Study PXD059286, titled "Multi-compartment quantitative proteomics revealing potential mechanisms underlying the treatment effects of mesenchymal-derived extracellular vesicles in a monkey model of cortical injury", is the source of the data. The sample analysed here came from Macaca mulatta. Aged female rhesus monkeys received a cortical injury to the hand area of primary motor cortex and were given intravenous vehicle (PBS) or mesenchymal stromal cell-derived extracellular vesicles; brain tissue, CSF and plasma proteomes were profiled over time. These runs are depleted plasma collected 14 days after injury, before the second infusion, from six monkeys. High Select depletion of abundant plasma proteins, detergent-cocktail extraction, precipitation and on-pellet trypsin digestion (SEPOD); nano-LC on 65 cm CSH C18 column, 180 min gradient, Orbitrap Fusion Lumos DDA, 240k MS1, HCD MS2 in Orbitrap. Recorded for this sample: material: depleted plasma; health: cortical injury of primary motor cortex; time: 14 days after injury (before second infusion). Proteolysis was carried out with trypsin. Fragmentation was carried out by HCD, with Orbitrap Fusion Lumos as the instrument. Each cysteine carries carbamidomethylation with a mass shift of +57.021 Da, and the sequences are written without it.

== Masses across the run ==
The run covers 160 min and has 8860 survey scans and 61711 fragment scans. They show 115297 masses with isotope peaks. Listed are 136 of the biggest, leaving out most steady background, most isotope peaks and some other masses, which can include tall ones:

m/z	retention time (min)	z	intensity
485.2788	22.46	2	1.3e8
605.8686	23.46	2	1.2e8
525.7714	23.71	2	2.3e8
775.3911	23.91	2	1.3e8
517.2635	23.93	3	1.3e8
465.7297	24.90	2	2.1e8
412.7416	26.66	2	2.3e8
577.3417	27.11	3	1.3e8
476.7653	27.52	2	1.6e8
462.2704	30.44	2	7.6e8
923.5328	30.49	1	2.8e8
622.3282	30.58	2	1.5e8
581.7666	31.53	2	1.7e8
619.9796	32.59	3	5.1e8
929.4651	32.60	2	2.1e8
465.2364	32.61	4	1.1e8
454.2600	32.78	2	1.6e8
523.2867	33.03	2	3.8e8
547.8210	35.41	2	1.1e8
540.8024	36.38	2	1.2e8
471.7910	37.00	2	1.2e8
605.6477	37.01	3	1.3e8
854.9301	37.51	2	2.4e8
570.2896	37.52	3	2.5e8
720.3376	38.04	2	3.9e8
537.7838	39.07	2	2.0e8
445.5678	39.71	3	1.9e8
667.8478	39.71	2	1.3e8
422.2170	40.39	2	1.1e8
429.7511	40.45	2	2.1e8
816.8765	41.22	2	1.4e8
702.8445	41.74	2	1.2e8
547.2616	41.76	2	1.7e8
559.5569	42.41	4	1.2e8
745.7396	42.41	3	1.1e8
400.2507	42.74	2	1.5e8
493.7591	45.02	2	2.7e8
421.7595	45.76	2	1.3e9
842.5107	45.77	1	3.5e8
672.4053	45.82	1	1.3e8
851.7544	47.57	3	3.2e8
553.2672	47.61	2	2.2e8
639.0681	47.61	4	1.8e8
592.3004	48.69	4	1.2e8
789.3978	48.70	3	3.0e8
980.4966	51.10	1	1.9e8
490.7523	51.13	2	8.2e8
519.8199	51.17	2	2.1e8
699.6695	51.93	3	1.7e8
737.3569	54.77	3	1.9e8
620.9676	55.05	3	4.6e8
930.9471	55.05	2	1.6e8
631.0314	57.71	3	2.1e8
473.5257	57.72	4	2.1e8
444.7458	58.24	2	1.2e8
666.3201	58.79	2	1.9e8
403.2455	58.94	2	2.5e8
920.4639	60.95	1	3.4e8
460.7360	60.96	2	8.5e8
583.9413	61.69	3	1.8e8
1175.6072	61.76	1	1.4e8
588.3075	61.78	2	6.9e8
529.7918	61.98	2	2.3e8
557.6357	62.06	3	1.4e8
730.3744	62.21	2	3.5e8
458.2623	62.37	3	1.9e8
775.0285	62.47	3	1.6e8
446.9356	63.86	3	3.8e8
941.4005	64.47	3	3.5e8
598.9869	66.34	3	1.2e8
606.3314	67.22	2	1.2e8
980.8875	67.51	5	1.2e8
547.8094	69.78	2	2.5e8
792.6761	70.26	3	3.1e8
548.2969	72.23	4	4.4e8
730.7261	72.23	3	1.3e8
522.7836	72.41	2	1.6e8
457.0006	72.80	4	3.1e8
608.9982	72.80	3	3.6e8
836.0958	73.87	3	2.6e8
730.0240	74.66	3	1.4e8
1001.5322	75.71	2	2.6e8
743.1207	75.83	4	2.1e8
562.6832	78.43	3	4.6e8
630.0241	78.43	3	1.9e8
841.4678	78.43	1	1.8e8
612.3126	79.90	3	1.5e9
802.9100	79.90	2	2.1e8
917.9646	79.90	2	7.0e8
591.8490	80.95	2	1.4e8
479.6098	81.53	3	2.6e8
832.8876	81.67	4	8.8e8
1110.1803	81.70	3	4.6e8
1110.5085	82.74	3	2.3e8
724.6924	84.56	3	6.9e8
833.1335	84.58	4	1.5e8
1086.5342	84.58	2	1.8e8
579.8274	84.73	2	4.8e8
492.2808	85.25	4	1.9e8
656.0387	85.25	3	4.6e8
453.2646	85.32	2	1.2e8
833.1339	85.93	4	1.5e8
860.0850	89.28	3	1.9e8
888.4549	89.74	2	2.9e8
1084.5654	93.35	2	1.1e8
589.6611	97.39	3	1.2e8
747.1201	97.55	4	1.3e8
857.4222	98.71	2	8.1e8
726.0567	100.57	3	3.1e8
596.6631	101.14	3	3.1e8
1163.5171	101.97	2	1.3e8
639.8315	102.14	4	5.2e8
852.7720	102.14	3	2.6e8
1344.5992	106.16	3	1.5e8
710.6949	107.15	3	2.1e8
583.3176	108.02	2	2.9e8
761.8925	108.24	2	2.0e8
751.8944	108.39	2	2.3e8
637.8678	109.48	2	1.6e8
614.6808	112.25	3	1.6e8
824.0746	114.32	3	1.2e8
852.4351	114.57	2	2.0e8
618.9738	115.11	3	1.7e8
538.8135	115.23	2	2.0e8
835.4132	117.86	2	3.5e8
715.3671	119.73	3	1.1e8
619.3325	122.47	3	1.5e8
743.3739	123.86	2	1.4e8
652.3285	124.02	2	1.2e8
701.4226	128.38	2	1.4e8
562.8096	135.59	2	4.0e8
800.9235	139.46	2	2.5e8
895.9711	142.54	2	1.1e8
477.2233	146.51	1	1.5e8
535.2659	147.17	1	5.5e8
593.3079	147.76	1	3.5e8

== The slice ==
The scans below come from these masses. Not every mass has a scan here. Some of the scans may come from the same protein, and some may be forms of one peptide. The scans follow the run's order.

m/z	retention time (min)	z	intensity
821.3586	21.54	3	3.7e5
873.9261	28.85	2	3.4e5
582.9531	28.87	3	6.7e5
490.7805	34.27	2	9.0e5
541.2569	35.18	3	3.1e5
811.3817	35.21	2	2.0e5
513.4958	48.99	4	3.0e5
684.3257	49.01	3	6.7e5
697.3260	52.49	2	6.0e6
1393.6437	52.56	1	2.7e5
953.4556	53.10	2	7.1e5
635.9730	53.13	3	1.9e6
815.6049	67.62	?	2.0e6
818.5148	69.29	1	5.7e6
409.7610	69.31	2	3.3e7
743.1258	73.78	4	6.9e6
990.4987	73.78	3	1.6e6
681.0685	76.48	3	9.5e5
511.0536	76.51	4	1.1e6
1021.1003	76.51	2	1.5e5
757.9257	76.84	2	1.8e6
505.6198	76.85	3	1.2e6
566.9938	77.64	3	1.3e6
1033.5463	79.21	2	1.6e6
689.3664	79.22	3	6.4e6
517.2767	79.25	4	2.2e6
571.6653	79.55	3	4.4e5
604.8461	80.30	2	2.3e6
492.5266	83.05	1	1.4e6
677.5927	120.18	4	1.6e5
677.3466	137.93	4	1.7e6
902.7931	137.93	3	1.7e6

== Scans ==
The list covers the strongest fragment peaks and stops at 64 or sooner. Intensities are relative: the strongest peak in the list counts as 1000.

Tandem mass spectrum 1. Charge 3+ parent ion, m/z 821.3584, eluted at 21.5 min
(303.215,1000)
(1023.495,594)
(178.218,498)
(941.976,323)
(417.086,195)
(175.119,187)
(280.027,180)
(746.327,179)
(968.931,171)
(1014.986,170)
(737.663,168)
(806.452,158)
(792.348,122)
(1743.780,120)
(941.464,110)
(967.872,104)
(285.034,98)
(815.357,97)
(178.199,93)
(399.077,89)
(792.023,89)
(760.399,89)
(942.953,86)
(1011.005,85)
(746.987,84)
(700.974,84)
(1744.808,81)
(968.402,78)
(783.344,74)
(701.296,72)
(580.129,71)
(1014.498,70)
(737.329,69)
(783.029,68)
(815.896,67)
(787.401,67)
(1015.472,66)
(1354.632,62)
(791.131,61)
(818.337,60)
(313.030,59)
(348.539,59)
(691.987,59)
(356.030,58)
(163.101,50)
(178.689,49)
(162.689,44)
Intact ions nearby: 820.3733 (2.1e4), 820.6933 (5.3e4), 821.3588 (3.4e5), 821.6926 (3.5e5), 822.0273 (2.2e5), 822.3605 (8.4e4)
Peak assignments: no assignments
Top candidate: none found

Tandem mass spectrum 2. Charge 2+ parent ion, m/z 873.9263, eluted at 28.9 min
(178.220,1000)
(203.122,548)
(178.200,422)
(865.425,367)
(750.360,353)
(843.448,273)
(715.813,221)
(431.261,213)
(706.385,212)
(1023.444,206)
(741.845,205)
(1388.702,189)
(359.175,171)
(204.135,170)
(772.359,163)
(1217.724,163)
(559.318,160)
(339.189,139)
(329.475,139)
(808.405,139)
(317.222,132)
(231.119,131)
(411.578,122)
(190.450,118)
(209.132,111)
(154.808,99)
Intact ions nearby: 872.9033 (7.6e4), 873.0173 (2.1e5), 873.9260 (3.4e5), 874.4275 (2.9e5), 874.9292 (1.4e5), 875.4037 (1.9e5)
Peak assignments: 204.135 y2 +GK, 317.222 y3 +L, 431.261 y4 +N, 559.318 y5 +Q, 706.385 y6 +F, 843.448 y7 +H, 808.405 y13^2, 231.119 b2 +MV, 359.175 b3 +Q, 715.813 b11^2, 772.359 b12^2 +L, 750.360 y12-NH3^2, 1023.444 b8-H2O, 203.122 a2, 865.425 p-NH3^2
Top candidate: MVQQECKHFQNLGK (0.99)
From: Alpha-albumin (EGK_15801, G7MT38)

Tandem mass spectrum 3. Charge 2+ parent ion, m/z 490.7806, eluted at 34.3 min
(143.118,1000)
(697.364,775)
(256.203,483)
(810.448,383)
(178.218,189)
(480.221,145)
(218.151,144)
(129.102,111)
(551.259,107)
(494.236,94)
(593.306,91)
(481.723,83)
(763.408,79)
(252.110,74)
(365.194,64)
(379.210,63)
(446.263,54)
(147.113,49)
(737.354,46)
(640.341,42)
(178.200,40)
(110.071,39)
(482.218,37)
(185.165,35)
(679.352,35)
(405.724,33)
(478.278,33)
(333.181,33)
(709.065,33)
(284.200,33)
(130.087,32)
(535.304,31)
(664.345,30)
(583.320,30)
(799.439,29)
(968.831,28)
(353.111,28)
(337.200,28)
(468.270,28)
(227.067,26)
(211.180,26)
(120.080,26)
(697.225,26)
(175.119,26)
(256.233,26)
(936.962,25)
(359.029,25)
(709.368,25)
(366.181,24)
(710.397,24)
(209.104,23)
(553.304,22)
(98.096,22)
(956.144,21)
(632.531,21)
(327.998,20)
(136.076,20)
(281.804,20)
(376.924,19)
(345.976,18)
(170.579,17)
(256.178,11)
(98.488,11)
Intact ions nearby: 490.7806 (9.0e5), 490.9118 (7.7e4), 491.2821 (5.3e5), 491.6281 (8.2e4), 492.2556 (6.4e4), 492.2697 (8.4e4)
Peak assignments: 147.113 y1 +K, 218.151 y2 +A, 583.320 y5 +EHV, 640.341 y6 +G, 664.345 b6, 763.408 b7 +V, 129.102 y1-H2O, 130.087 y1-NH3, 110.071 imm. H
Top candidate: NILGEHVAK (0.65)
From: F-box only protein 7 (EGK_02974, G7N3P3), if the peptide is right

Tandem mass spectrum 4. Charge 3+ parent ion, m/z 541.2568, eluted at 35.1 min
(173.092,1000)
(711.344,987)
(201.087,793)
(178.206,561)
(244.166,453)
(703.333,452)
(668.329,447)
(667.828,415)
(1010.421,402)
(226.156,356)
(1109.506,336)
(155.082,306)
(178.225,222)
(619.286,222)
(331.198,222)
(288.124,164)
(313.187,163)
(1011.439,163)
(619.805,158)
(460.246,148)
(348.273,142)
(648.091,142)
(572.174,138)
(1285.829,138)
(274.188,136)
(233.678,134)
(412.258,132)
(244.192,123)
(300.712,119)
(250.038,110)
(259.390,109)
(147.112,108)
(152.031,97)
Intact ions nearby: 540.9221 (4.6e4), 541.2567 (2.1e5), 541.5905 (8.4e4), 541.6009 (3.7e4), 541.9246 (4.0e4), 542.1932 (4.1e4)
Peak assignments: 147.112 y1 +K, 244.166 y2 +P, 331.198 y3 +S, 460.246 y4 +E, 703.333 y6 +NE, 1010.421 y8 +CF, 1109.506 y9 +V, 619.286 y10^2 +K, 667.828 y11^2 +P, 711.344 y12^2 +S, 201.087 b2 +AE, 288.124 b3 +S, 226.156 y2-H2O, 313.187 y3-H2O, 173.092 a2, 412.258 internal SPKV, 668.329 y11^2 M+1
Top candidate: AESPKVCFNEESPK (0.99)
From: Alpha-albumin (EGK_15801, G7MT38)

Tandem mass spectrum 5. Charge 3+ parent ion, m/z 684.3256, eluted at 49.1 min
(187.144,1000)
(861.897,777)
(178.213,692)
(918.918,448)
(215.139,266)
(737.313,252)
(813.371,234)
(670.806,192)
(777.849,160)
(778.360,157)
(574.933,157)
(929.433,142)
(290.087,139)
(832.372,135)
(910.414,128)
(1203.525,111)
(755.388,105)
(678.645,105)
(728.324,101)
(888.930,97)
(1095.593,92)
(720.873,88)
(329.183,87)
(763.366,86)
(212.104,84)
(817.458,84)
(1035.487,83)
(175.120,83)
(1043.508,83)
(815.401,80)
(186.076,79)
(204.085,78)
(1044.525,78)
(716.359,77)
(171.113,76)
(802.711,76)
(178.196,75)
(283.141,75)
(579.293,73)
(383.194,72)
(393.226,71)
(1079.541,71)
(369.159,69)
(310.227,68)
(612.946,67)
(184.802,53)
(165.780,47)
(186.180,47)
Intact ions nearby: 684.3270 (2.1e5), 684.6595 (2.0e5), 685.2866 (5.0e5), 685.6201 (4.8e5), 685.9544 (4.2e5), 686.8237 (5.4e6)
Peak assignments: 175.120 y1 +R, 393.226 y3 +AF, 755.388 y6 +TNF, 1043.508 y8 +CK, 1203.525 y9 +C, 670.806 y10^2 +H, 728.324 y11^2 +D, 777.849 y12^2 +V, 813.371 y13^2 +A, 861.897 y14^2 +P, 574.933 y14^3, 918.918 y15^2 +N, 612.946 y15^3, 215.139 b2 +TI, 329.183 b3 +N, 910.414 y15-NH3^2, 187.144 a2, 678.645 p-NH3^3, 171.113 internal AV, 212.104 internal NP, 283.141 internal NPA, 383.194 internal PAVD
Top candidate: TINPAVDHCCKTNFAFR (0.99)
From: Alpha-albumin (EGK_15801, G7MT38)

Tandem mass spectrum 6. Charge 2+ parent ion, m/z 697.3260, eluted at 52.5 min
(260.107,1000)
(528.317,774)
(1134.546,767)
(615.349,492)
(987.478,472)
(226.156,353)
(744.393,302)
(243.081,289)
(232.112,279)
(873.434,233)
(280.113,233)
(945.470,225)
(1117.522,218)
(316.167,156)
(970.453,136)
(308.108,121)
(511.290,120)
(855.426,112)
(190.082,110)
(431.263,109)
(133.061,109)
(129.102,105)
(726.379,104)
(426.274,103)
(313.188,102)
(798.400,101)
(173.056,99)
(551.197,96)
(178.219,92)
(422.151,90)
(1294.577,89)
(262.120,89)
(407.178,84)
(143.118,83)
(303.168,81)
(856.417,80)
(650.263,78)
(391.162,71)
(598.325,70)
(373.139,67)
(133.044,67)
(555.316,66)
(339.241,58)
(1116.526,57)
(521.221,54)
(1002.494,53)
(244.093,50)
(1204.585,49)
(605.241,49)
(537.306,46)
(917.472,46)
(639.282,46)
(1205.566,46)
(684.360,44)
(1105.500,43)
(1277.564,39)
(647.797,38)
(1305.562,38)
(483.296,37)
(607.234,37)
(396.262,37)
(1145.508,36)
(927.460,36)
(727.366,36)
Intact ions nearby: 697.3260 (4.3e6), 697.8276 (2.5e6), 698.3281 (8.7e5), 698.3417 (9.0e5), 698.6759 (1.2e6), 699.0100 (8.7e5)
Peak assignments: 133.061 y1 +N, 190.082 y2 +G, 303.168 y3 +I, 431.263 y4 +K, 528.317 y5 +P, 615.349 y6 +S, 744.393 y7 +E, 873.434 y8 +E, 987.478 y9 +N, 1134.546 y10 +F, 1294.577 y11 +C, 647.797 y11^2, 260.107 b2 +VC, 407.178 b3 +F, 521.221 b4 +N, 650.263 b5 +E, 173.056 y2-NH3, 511.290 y5-NH3, 598.325 y6-NH3, 726.379 y7-H2O, 727.366 y7-NH3, 855.426 y8-H2O, 970.453 y9-NH3, 1117.522 y10-NH3, 1277.564 y11-NH3, 639.282 y11-NH3^2, 232.112 a2, 226.156 internal PK, 244.093 internal NE, 262.120 internal FN, 280.113 internal CF-CO, 308.108 internal CF, 313.188 internal SPK, 339.241 internal PKI, 373.139 internal NEE, 391.162 internal FNE, 396.262 internal PKIG, 422.151 internal CFN, 426.274 internal SPKI, 551.197 internal CFNE, 133.044 imm. C(cam)
Top candidate: VCFNEESPKIGN (0.99)
From: Alpha-albumin (EGK_15801, G7MT38)

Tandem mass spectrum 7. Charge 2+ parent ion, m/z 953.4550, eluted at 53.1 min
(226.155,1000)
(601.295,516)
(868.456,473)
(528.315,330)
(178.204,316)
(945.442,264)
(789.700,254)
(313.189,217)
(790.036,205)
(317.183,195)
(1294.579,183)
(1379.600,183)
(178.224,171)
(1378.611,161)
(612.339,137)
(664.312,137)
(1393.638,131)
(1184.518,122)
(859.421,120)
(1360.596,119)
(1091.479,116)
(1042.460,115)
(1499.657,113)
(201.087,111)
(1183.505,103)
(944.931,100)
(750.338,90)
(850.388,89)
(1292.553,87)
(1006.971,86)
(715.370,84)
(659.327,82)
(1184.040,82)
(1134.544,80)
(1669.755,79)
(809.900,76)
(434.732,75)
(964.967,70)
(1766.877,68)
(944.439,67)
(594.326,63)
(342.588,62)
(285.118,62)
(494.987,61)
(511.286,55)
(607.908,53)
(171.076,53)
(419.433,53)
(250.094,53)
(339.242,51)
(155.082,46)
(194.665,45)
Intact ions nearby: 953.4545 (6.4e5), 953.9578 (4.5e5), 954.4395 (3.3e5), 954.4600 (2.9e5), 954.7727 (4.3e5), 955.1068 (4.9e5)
Relative to scan 4, the neutral mass is about 284.15 Da heavier. The peaks in common include that scan's b2. Shifted by that mass, divided by the ion's charge: that scan's y2 to 528.315 (y5 here), y8 to 1294.579 (y11 here), y9 to 1393.638 (y12 here), y11^2 to 809.900 (y14^2 here).
Peak assignments: 528.315 y5, 1134.544 y10, 1294.579 y11 +C, 1393.638 y12 +V, 809.900 y14^2 +PK, 201.087 b2 +AE, 612.339 b6, 1378.611 b12, 511.286 y5-NH3, 594.326 b6-H2O, 1360.596 b12-H2O, 944.439 p-H2O^2, 944.931 p-NH3^2, 313.189 internal SPK, 339.242 internal PKI
Top candidate: AESPKVCFNEESPKIGN (0.90)
From: Alpha-albumin (EGK_15801, G7MT38)

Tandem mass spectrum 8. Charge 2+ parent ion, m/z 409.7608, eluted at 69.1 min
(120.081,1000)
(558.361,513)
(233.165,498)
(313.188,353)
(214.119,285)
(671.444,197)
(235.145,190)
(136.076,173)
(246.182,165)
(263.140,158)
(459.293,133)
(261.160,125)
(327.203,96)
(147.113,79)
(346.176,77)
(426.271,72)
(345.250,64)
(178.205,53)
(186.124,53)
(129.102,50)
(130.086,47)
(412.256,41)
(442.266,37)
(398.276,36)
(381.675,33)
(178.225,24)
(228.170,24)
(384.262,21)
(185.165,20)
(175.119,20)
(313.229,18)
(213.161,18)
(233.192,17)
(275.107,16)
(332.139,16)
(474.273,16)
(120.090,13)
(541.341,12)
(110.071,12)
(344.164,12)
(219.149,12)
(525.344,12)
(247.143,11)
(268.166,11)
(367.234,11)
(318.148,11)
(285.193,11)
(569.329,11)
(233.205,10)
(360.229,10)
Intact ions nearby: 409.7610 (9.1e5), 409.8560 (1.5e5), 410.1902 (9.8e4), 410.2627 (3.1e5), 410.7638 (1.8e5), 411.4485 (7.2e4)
Peak assignments: 147.113 y1 +K, 246.182 y2 +V, 345.250 y3 +V, 459.293 y4 +N, 558.361 y5 +V, 671.444 y6 +L, 261.160 b2 +FL, 360.229 b3 +V, 474.273 b4 +N, 129.102 y1-H2O, 130.086 y1-NH3, 228.170 y2-H2O, 442.266 y4-NH3, 541.341 y5-NH3, 233.165 a2, 185.165 internal LV-CO, 186.124 internal VN-CO, 213.161 internal LV, 214.119 internal VN, 313.188 internal VNV, 327.203 internal LVN, 412.256 internal VNVV, 426.271 internal LVNV, 120.081 imm. F
Top candidate: FLVNVVK (0.99)
From: Alpha-albumin (EGK_15801, G7MT38)

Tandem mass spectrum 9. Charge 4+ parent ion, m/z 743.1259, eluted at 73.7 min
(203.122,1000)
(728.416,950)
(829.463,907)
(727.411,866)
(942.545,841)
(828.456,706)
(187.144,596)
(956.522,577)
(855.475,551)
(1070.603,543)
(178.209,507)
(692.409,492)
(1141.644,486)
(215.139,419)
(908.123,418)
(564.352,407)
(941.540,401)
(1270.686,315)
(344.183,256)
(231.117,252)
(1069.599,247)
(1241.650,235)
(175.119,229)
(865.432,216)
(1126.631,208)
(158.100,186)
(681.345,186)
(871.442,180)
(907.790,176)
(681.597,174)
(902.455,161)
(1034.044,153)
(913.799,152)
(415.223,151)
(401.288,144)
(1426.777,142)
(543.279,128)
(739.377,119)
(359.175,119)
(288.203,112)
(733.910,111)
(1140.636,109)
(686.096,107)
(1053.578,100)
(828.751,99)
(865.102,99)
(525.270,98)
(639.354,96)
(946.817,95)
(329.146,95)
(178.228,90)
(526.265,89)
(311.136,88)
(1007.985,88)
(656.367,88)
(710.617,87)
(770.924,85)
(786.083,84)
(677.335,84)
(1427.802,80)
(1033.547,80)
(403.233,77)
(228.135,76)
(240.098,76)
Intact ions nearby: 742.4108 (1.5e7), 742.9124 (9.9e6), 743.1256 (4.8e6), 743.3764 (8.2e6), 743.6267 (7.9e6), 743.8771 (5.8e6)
Against scan 2, the neutral mass is about 1222.64 Da heavier. The peaks in common include scan 2's b2 and b3. Shifted by that mass: scan 2's y2 to 1426.777 (y12 here).
Peak assignments: 175.119 y1 +R, 288.203 y2 +I, 401.288 y3 +L, 564.352 y4 +Y, 692.409 y5 +Q, 855.475 y6 +Y, 956.522 y7 +T, 1069.599 y8 +L, 1126.631 y9 +G, 1241.650 y10 +D, 1426.777 y12 +GK, 1033.547 y17^2, 913.799 y22^3, 946.817 y23^3 +V, 231.117 b2 +MV, 359.175 b3 +Q, 203.122 a2, 1034.044 y17^2 M+1
Top candidate: MVQQECKHFQNLGKDGLTYQYLIR (0.99)
From: Alpha-albumin (EGK_15801, G7MT38)

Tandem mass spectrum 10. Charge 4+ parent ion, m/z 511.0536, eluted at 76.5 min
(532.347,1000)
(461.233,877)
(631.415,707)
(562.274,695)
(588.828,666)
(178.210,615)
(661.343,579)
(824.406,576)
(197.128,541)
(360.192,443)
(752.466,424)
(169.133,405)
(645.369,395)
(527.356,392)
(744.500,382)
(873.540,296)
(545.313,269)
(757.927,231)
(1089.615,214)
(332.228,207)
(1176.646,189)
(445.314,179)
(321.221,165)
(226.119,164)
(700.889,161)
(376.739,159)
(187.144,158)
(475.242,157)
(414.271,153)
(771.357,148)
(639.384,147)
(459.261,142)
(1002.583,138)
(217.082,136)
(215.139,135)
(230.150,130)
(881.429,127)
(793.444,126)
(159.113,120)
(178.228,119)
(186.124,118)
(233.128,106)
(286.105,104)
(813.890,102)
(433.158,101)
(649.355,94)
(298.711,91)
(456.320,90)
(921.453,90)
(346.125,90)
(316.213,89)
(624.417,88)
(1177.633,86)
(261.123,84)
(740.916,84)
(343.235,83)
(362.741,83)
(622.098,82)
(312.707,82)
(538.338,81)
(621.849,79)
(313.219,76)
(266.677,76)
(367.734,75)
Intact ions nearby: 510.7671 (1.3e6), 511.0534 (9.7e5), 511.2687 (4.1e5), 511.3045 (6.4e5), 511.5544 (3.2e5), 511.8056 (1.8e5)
Peak assignments: 332.228 y3 +GKK, 445.314 y4 +L, 532.347 y5 +S, 266.677 y5^2, 631.415 y6 +V, 316.213 y6^2, 744.500 y7 +L, 873.540 y8 +E, 1002.583 y9 +E, 1089.615 y10 +S, 545.313 y10^2, 1176.646 y11 +S, 588.828 y11^2, 645.369 y12^2 +L, 757.927 y14^2 +PQ, 793.444 y15^2 +A, 215.139 b2 +LT, 343.235 b3 +K, 456.320 b4 +I, 527.356 b5 +A, 312.707 b6^2 +P, 752.466 b7 +Q, 376.739 b7^2, 649.355 b12^2, 700.889 y13-NH3^2, 197.128 b2-H2O, 367.734 b7-H2O^2, 187.144 a2, 186.124 internal GK, 217.082 internal SE, 226.119 internal PQ, 230.150 internal TK, 346.125 internal SEE, 414.271 internal TKIA, 433.158 internal SSEE
Top candidate: LTKIAPQLSSEELVSLGKK (0.99)
From: Alpha-albumin (EGK_15801, G7MT38)

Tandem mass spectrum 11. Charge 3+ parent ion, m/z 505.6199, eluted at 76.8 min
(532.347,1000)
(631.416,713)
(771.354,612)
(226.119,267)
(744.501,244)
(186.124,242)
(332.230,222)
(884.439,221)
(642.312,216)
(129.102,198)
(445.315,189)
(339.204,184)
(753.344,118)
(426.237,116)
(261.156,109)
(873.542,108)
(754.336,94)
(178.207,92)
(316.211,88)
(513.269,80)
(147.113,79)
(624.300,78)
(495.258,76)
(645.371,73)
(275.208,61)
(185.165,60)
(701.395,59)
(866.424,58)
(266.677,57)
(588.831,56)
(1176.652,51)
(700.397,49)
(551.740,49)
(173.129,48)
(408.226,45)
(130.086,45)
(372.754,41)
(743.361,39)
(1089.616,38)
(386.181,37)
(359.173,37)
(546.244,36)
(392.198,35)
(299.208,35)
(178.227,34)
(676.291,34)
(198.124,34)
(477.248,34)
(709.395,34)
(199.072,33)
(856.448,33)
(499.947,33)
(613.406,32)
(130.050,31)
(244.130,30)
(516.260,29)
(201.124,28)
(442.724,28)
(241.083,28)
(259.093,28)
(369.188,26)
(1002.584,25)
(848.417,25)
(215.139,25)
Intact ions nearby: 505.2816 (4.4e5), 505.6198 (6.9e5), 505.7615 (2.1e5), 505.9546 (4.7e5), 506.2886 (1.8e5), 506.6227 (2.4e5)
Relative to scan 10, this peptide measures about 526.35 Da lighter. Recurring here: scan 10's y6^2, y7, y8, y9, y10, y11, y11^2 and y12^2. Shifted by that mass: scan 10's b7 to 226.119 (b2 here).
Peak assignments: 147.113 y1 +K, 275.208 y2 +K, 332.230 y3 +G, 445.315 y4 +L, 532.347 y5 +S, 266.677 y5^2, 631.416 y6 +V, 316.211 y6^2, 744.501 y7 +L, 372.754 y7^2, 873.542 y8 +E, 1002.584 y9 +E, 1089.616 y10 +S, 1176.652 y11 +S, 588.831 y11^2, 645.371 y12^2 +L, 709.395 y13^2 +Q, 226.119 b2 +PQ, 339.204 b3 +L, 426.237 b4 +S, 513.269 b5 +S, 642.312 b6 +E, 771.354 b7 +E, 884.439 b8 +L, 129.102 y1-H2O, 130.086 y1-NH3, 613.406 y6-H2O, 700.397 y13-H2O^2, 408.226 b4-H2O, 495.258 b5-H2O, 624.300 b6-H2O, 753.344 b7-H2O, 866.424 b8-H2O, 198.124 a2, 743.361 a7, 856.448 a8, 499.947 p-NH3^3, 173.129 internal LS-CO, 186.124 internal GK, 201.124 internal LS, 241.083 internal EE-H2O, 259.093 internal EE, 299.208 internal LGK
Top candidate: PQLSSEELVSLGKK (0.99)
From: Alpha-albumin (EGK_15801, G7MT38)

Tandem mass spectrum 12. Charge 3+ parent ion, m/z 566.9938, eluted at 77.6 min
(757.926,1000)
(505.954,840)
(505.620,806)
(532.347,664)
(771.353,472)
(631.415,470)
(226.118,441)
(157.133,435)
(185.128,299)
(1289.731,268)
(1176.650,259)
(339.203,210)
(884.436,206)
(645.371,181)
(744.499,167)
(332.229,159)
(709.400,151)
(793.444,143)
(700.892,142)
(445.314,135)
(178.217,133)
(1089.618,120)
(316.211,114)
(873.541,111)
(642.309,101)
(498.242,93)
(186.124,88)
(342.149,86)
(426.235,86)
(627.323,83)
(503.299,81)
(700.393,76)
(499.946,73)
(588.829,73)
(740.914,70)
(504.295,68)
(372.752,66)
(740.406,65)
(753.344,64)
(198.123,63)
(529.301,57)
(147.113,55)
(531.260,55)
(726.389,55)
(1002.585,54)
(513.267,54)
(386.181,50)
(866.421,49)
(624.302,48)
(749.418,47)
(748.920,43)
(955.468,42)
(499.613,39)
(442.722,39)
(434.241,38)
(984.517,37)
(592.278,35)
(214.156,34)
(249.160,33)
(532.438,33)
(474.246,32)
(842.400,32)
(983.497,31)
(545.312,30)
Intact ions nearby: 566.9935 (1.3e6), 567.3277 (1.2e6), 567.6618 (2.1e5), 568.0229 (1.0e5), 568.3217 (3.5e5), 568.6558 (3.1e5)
Relative to scan 11, the neutral mass is about 184.12 Da heavier. Shared peaks include scan 11's y7^2, y8, y9, y10, y11, y11^2, y12^2 and y13^2. Moved by the same mass: scan 11's b7 to 955.468 (b9 here).
Peak assignments: 147.113 y1 +K, 332.229 y3 +GK, 445.314 y4 +L, 532.347 y5 +S, 631.415 y6 +V, 316.211 y6^2, 744.499 y7 +L, 372.752 y7^2, 873.541 y8 +E, 1002.585 y9 +E, 1089.618 y10 +S, 545.312 y10^2, 1176.650 y11 +S, 588.829 y11^2, 1289.731 y12 +L, 645.371 y12^2, 709.400 y13^2 +Q, 757.926 y14^2 +P, 505.620 y14^3, 793.444 y15^2 +A, 529.301 y15^3, 185.128 b2 +IA, 955.468 b9, 700.393 y13-H2O^2, 700.892 y13-NH3^2, 748.920 y14-H2O^2, 749.418 y14-NH3^2, 157.133 a2, 186.124 internal GK, 198.123 internal PQ-CO, 226.118 internal PQ, 339.203 internal PQL, 426.235 internal PQLS, 513.267 internal PQLSS, 642.309 internal PQLSSE, 505.954 y14^3 M+1
Top candidate: IAPQLSSEELVSLGKK (0.99)
From: Alpha-albumin (EGK_15801, G7MT38)

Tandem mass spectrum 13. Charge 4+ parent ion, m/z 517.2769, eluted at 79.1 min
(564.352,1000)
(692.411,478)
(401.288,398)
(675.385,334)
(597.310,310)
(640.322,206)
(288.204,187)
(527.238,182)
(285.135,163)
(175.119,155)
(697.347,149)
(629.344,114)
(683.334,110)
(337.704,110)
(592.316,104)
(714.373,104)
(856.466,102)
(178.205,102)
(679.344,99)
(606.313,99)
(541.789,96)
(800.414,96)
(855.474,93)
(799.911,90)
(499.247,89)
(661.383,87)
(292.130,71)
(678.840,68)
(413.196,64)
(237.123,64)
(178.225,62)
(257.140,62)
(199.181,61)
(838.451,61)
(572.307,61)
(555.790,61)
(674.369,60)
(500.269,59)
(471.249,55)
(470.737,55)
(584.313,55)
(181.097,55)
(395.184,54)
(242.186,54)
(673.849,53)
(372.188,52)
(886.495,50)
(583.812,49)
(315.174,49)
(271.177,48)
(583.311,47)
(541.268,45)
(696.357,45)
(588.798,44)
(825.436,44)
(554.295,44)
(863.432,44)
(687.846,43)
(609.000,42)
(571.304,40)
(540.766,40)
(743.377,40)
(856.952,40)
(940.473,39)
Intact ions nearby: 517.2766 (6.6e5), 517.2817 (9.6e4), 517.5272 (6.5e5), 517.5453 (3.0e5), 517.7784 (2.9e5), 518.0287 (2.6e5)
Against scan 9, this peptide measures about 903.40 Da lighter. Recurring here: that scan's y1, y2, y3, y4, y5 and y6.
Peak assignments: 175.119 y1 +R, 288.204 y2 +I, 401.288 y3 +L, 564.352 y4 +Y, 692.411 y5 +Q, 855.474 y6 +Y, 285.135 b2 +HF, 413.196 b3 +Q, 527.238 b4 +N, 640.322 b5 +L, 697.347 b6 +G, 825.436 b7 +K, 940.473 b8 +D, 470.737 b8^2, 499.247 b9^2 +G, 555.790 b10^2 +L, 606.313 b11^2 +T, 687.846 b12^2 +Y, 271.177 y2-NH3, 675.385 y5-NH3, 838.451 y6-NH3, 395.184 b3-H2O, 597.310 b11-H2O^2, 678.840 b12-H2O^2, 257.140 a2, 292.130 internal YQ, 679.344 b12-H2O^2 M+1
Top candidate: HFQNLGKDGLTYQYLIR (0.99)
From: Alpha-albumin (EGK_15801, G7MT38)

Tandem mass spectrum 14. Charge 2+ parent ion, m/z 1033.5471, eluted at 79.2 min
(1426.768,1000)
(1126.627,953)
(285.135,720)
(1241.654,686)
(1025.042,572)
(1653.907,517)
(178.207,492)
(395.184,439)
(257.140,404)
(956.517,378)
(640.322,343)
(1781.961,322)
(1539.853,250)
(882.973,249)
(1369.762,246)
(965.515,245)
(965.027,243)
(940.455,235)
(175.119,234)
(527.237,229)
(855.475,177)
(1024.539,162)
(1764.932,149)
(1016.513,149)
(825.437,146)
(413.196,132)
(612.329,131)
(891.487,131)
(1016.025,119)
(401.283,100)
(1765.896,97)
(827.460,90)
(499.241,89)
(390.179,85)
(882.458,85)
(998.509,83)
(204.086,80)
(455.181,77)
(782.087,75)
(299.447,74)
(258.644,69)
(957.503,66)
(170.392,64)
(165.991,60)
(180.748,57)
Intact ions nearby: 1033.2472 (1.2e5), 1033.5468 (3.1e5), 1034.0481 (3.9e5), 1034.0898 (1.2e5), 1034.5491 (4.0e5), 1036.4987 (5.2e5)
The same neutral mass as scan 13, in a different charge state and at about the same time. The peaks in common include that scan's b4, b5, b7, b8, b9^2, y1, y3 and y6.
Peak assignments: 175.119 y1 +R, 401.283 y3 +LI, 855.475 y6 +YQY, 956.517 y7 +T, 1126.627 y9 +GL, 1241.654 y10 +D, 1369.762 y11 +K, 1426.768 y12 +G, 1539.853 y13 +L, 1653.907 y14 +N, 827.460 y14^2, 1781.961 y15 +Q, 891.487 y15^2, 965.027 y16^2 +F, 285.135 b2 +HF, 413.196 b3 +Q, 527.237 b4 +N, 640.322 b5 +L, 825.437 b7 +GK, 940.455 b8 +D, 499.241 b9^2 +G, 612.329 y10-H2O^2, 1764.932 y15-NH3, 882.973 y15-NH3^2, 395.184 b3-H2O, 257.140 a2, 1024.539 p-H2O^2, 1025.042 p-NH3^2, 390.179 internal FQN
Top candidate: HFQNLGKDGLTYQYLIR (0.99)
From: Alpha-albumin (EGK_15801, G7MT38)

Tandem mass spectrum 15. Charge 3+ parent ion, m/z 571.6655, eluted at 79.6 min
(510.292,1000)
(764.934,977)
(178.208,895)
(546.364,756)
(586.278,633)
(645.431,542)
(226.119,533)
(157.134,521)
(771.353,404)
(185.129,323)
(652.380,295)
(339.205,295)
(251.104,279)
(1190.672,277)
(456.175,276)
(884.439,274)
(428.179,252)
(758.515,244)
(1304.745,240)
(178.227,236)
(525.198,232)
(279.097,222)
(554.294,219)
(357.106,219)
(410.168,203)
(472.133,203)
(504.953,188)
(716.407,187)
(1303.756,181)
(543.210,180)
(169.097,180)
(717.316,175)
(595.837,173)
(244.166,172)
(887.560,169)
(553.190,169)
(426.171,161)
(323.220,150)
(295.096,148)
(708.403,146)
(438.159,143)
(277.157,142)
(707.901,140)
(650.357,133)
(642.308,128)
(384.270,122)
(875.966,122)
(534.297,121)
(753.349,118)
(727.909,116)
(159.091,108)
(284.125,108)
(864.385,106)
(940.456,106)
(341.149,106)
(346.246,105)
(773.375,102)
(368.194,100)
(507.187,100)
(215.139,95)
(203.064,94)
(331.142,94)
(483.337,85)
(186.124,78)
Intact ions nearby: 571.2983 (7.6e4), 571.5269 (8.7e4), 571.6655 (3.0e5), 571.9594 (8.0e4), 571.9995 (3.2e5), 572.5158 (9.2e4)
Compared with scan 12, this peptide measures about 14.02 Da heavier. Recurring here: that scan's b2. Moved by the same mass, divided by the ion's charge: scan 12's y3 to 346.246, y5 to 546.364, y6 to 645.431, y6^2 to 323.220, y7 to 758.515.
Peak assignments: 346.246 y3 +GK[Methyl]K, 546.364 y5 +SL, 645.431 y6 +V, 323.220 y6^2, 758.515 y7 +L, 887.560 y8 +E, 1190.672 y11 +SSE, 595.837 y11^2, 1303.756 y12 +L, 652.380 y12^2, 716.407 y13^2 +Q, 764.934 y14^2 +P, 510.292 y14^3, 185.129 b2 +IA, 707.901 y13-NH3^2, 157.134 a2, 339.205 internal PQL, 642.308 internal PQLSSE, 708.403 y13-NH3^2 M+1
Top candidate: IAPQLSSEELVSLGK[Methyl]K (0.80); IAPQLSSEELVSLGKK[Methyl] (0.10)
Same sequence; the site is what is uncertain.
From: Alpha-albumin (EGK_15801, G7MT38)

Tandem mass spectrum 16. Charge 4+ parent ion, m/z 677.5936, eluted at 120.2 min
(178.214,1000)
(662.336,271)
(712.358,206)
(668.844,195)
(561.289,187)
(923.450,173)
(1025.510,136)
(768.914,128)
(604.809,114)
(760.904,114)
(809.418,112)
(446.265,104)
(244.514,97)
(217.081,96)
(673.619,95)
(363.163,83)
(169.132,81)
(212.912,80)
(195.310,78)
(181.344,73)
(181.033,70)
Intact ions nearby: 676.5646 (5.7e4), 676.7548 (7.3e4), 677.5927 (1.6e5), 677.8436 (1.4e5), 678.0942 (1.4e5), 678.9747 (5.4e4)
Peak assignments: 446.265 y4, 561.289 y5 +N[Deamidated], 662.336 y6 +T, 809.418 y7 +F, 923.450 y8 +N, 604.809 b10^2, 668.844 b11^2 +Q, 712.358 b12^2 +S
Top candidate: LKHELTDEELQSLFTNFTN[Deamidated]AVEK (0.90)
From: Alpha-albumin (EGK_15801, G7MT38)

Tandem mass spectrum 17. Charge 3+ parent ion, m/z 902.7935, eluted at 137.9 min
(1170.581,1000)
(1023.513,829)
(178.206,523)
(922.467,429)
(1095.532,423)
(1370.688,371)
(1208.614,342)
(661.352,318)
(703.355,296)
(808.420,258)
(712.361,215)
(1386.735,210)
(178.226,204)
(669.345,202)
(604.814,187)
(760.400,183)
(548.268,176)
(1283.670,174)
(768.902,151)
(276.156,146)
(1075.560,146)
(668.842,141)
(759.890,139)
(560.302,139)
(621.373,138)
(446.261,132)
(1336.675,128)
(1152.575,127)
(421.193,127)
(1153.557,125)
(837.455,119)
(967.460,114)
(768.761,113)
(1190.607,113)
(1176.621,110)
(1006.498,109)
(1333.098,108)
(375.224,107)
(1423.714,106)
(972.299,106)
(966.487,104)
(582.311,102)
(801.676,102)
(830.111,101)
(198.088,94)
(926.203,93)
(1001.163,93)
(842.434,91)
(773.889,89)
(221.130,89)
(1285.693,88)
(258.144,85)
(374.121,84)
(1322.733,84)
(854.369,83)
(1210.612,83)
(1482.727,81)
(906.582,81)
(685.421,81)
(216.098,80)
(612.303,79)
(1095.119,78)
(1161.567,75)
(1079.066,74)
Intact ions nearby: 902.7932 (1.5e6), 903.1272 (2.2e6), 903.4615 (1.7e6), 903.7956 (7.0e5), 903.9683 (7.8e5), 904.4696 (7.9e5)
Against scan 16, the neutral mass is about 0.99 Da lighter. Recurring here: scan 16's b10^2, b11^2, b12^2 and y4. Moved by the same mass: that scan's y5 to 560.302, y6 to 661.352, y7 to 808.420, y8 to 922.467.
Peak assignments: 276.156 y2 +EK, 375.224 y3 +V, 446.261 y4 +A, 560.302 y5 +N, 661.352 y6 +T, 808.420 y7 +F, 922.467 y8 +N, 1023.513 y9 +T, 1170.581 y10 +F, 1283.670 y11 +L, 1370.688 y12 +S, 621.373 b5, 837.455 b7 +TD, 966.487 b8 +E, 1095.532 b9 +E, 548.268 b9^2, 1208.614 b10 +L, 604.814 b10^2, 1336.675 b11 +Q, 668.842 b11^2, 1423.714 b12 +S, 712.361 b12^2, 768.902 b13^2 +L, 842.434 b14^2 +F, 258.144 y2-H2O, 1006.498 y9-NH3, 1152.575 y10-H2O, 1153.557 y10-NH3, 1190.607 b10-H2O, 703.355 b12-H2O^2, 759.890 b13-H2O^2, 198.088 internal QS-H2O, 216.098 internal QS, 374.121 internal DEE, 669.345 b11^2 M+1
Top candidate: LKHELTDEELQSLFTNFTNAVEK (0.99)
From: Alpha-albumin (EGK_15801, G7MT38)

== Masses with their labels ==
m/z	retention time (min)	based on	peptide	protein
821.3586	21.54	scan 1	unassigned	-
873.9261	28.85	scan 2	MVQQECKHFQNLGK	Alpha-albumin (G7MT38)
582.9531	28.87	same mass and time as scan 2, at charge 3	MVQQECKHFQNLGK	Alpha-albumin (G7MT38)
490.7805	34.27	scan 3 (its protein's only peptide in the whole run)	NILGEHVAK (uncertain)	F-box only protein 7 (G7N3P3), if the peptide is right (rests on one peptide)
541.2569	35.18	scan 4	AESPKVCFNEESPK	Alpha-albumin (G7MT38)
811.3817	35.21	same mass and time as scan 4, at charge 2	AESPKVCFNEESPK	Alpha-albumin (G7MT38)
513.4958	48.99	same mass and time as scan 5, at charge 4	TINPAVDHCCKTNFAFR	Alpha-albumin (G7MT38)
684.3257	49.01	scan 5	TINPAVDHCCKTNFAFR	Alpha-albumin (G7MT38)
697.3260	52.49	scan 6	VCFNEESPKIGN	Alpha-albumin (G7MT38)
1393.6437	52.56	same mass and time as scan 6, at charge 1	VCFNEESPKIGN	Alpha-albumin (G7MT38)
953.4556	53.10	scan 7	AESPKVCFNEESPKIGN	Alpha-albumin (G7MT38)
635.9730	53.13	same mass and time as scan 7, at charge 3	AESPKVCFNEESPKIGN	Alpha-albumin (G7MT38)
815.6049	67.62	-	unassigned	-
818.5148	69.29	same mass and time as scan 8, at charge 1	FLVNVVK	Alpha-albumin (G7MT38)
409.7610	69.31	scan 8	FLVNVVK	Alpha-albumin (G7MT38)
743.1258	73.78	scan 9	MVQQECKHFQNLGKDGLTYQYLIR	Alpha-albumin (G7MT38)
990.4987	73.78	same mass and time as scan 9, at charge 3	MVQQECKHFQNLGKDGLTYQYLIR	Alpha-albumin (G7MT38)
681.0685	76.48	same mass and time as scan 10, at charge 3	LTKIAPQLSSEELVSLGKK	Alpha-albumin (G7MT38)
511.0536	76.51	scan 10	LTKIAPQLSSEELVSLGKK	Alpha-albumin (G7MT38)
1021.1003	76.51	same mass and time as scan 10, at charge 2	LTKIAPQLSSEELVSLGKK	Alpha-albumin (G7MT38)
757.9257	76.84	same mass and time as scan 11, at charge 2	PQLSSEELVSLGKK	Alpha-albumin (G7MT38)
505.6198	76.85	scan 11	PQLSSEELVSLGKK	Alpha-albumin (G7MT38)
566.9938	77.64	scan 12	IAPQLSSEELVSLGKK	Alpha-albumin (G7MT38)
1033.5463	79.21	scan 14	HFQNLGKDGLTYQYLIR	Alpha-albumin (G7MT38)
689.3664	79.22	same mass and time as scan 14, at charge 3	HFQNLGKDGLTYQYLIR	Alpha-albumin (G7MT38)
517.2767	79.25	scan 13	HFQNLGKDGLTYQYLIR	Alpha-albumin (G7MT38)
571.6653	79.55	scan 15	IAPQLSSEELVSLGK[Methyl]K (site uncertain)	Alpha-albumin (G7MT38)
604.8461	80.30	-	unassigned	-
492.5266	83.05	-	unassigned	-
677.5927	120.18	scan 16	LKHELTDEELQSLFTNFTN[Deamidated]AVEK	Alpha-albumin (G7MT38)
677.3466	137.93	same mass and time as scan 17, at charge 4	LKHELTDEELQSLFTNFTNAVEK	Alpha-albumin (G7MT38)
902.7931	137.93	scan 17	LKHELTDEELQSLFTNFTNAVEK	Alpha-albumin (G7MT38)

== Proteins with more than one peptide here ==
- Scans 2, 4, 5, 6, 7, 8, 9, 10, 11, 12, 13, 14, 15, 16 and 17: 12 peptides of Alpha-albumin (EGK_15801, G7MT38). These scans cover residues 408-450, 487-503, 547-576 and 580-596 of its 596 residues.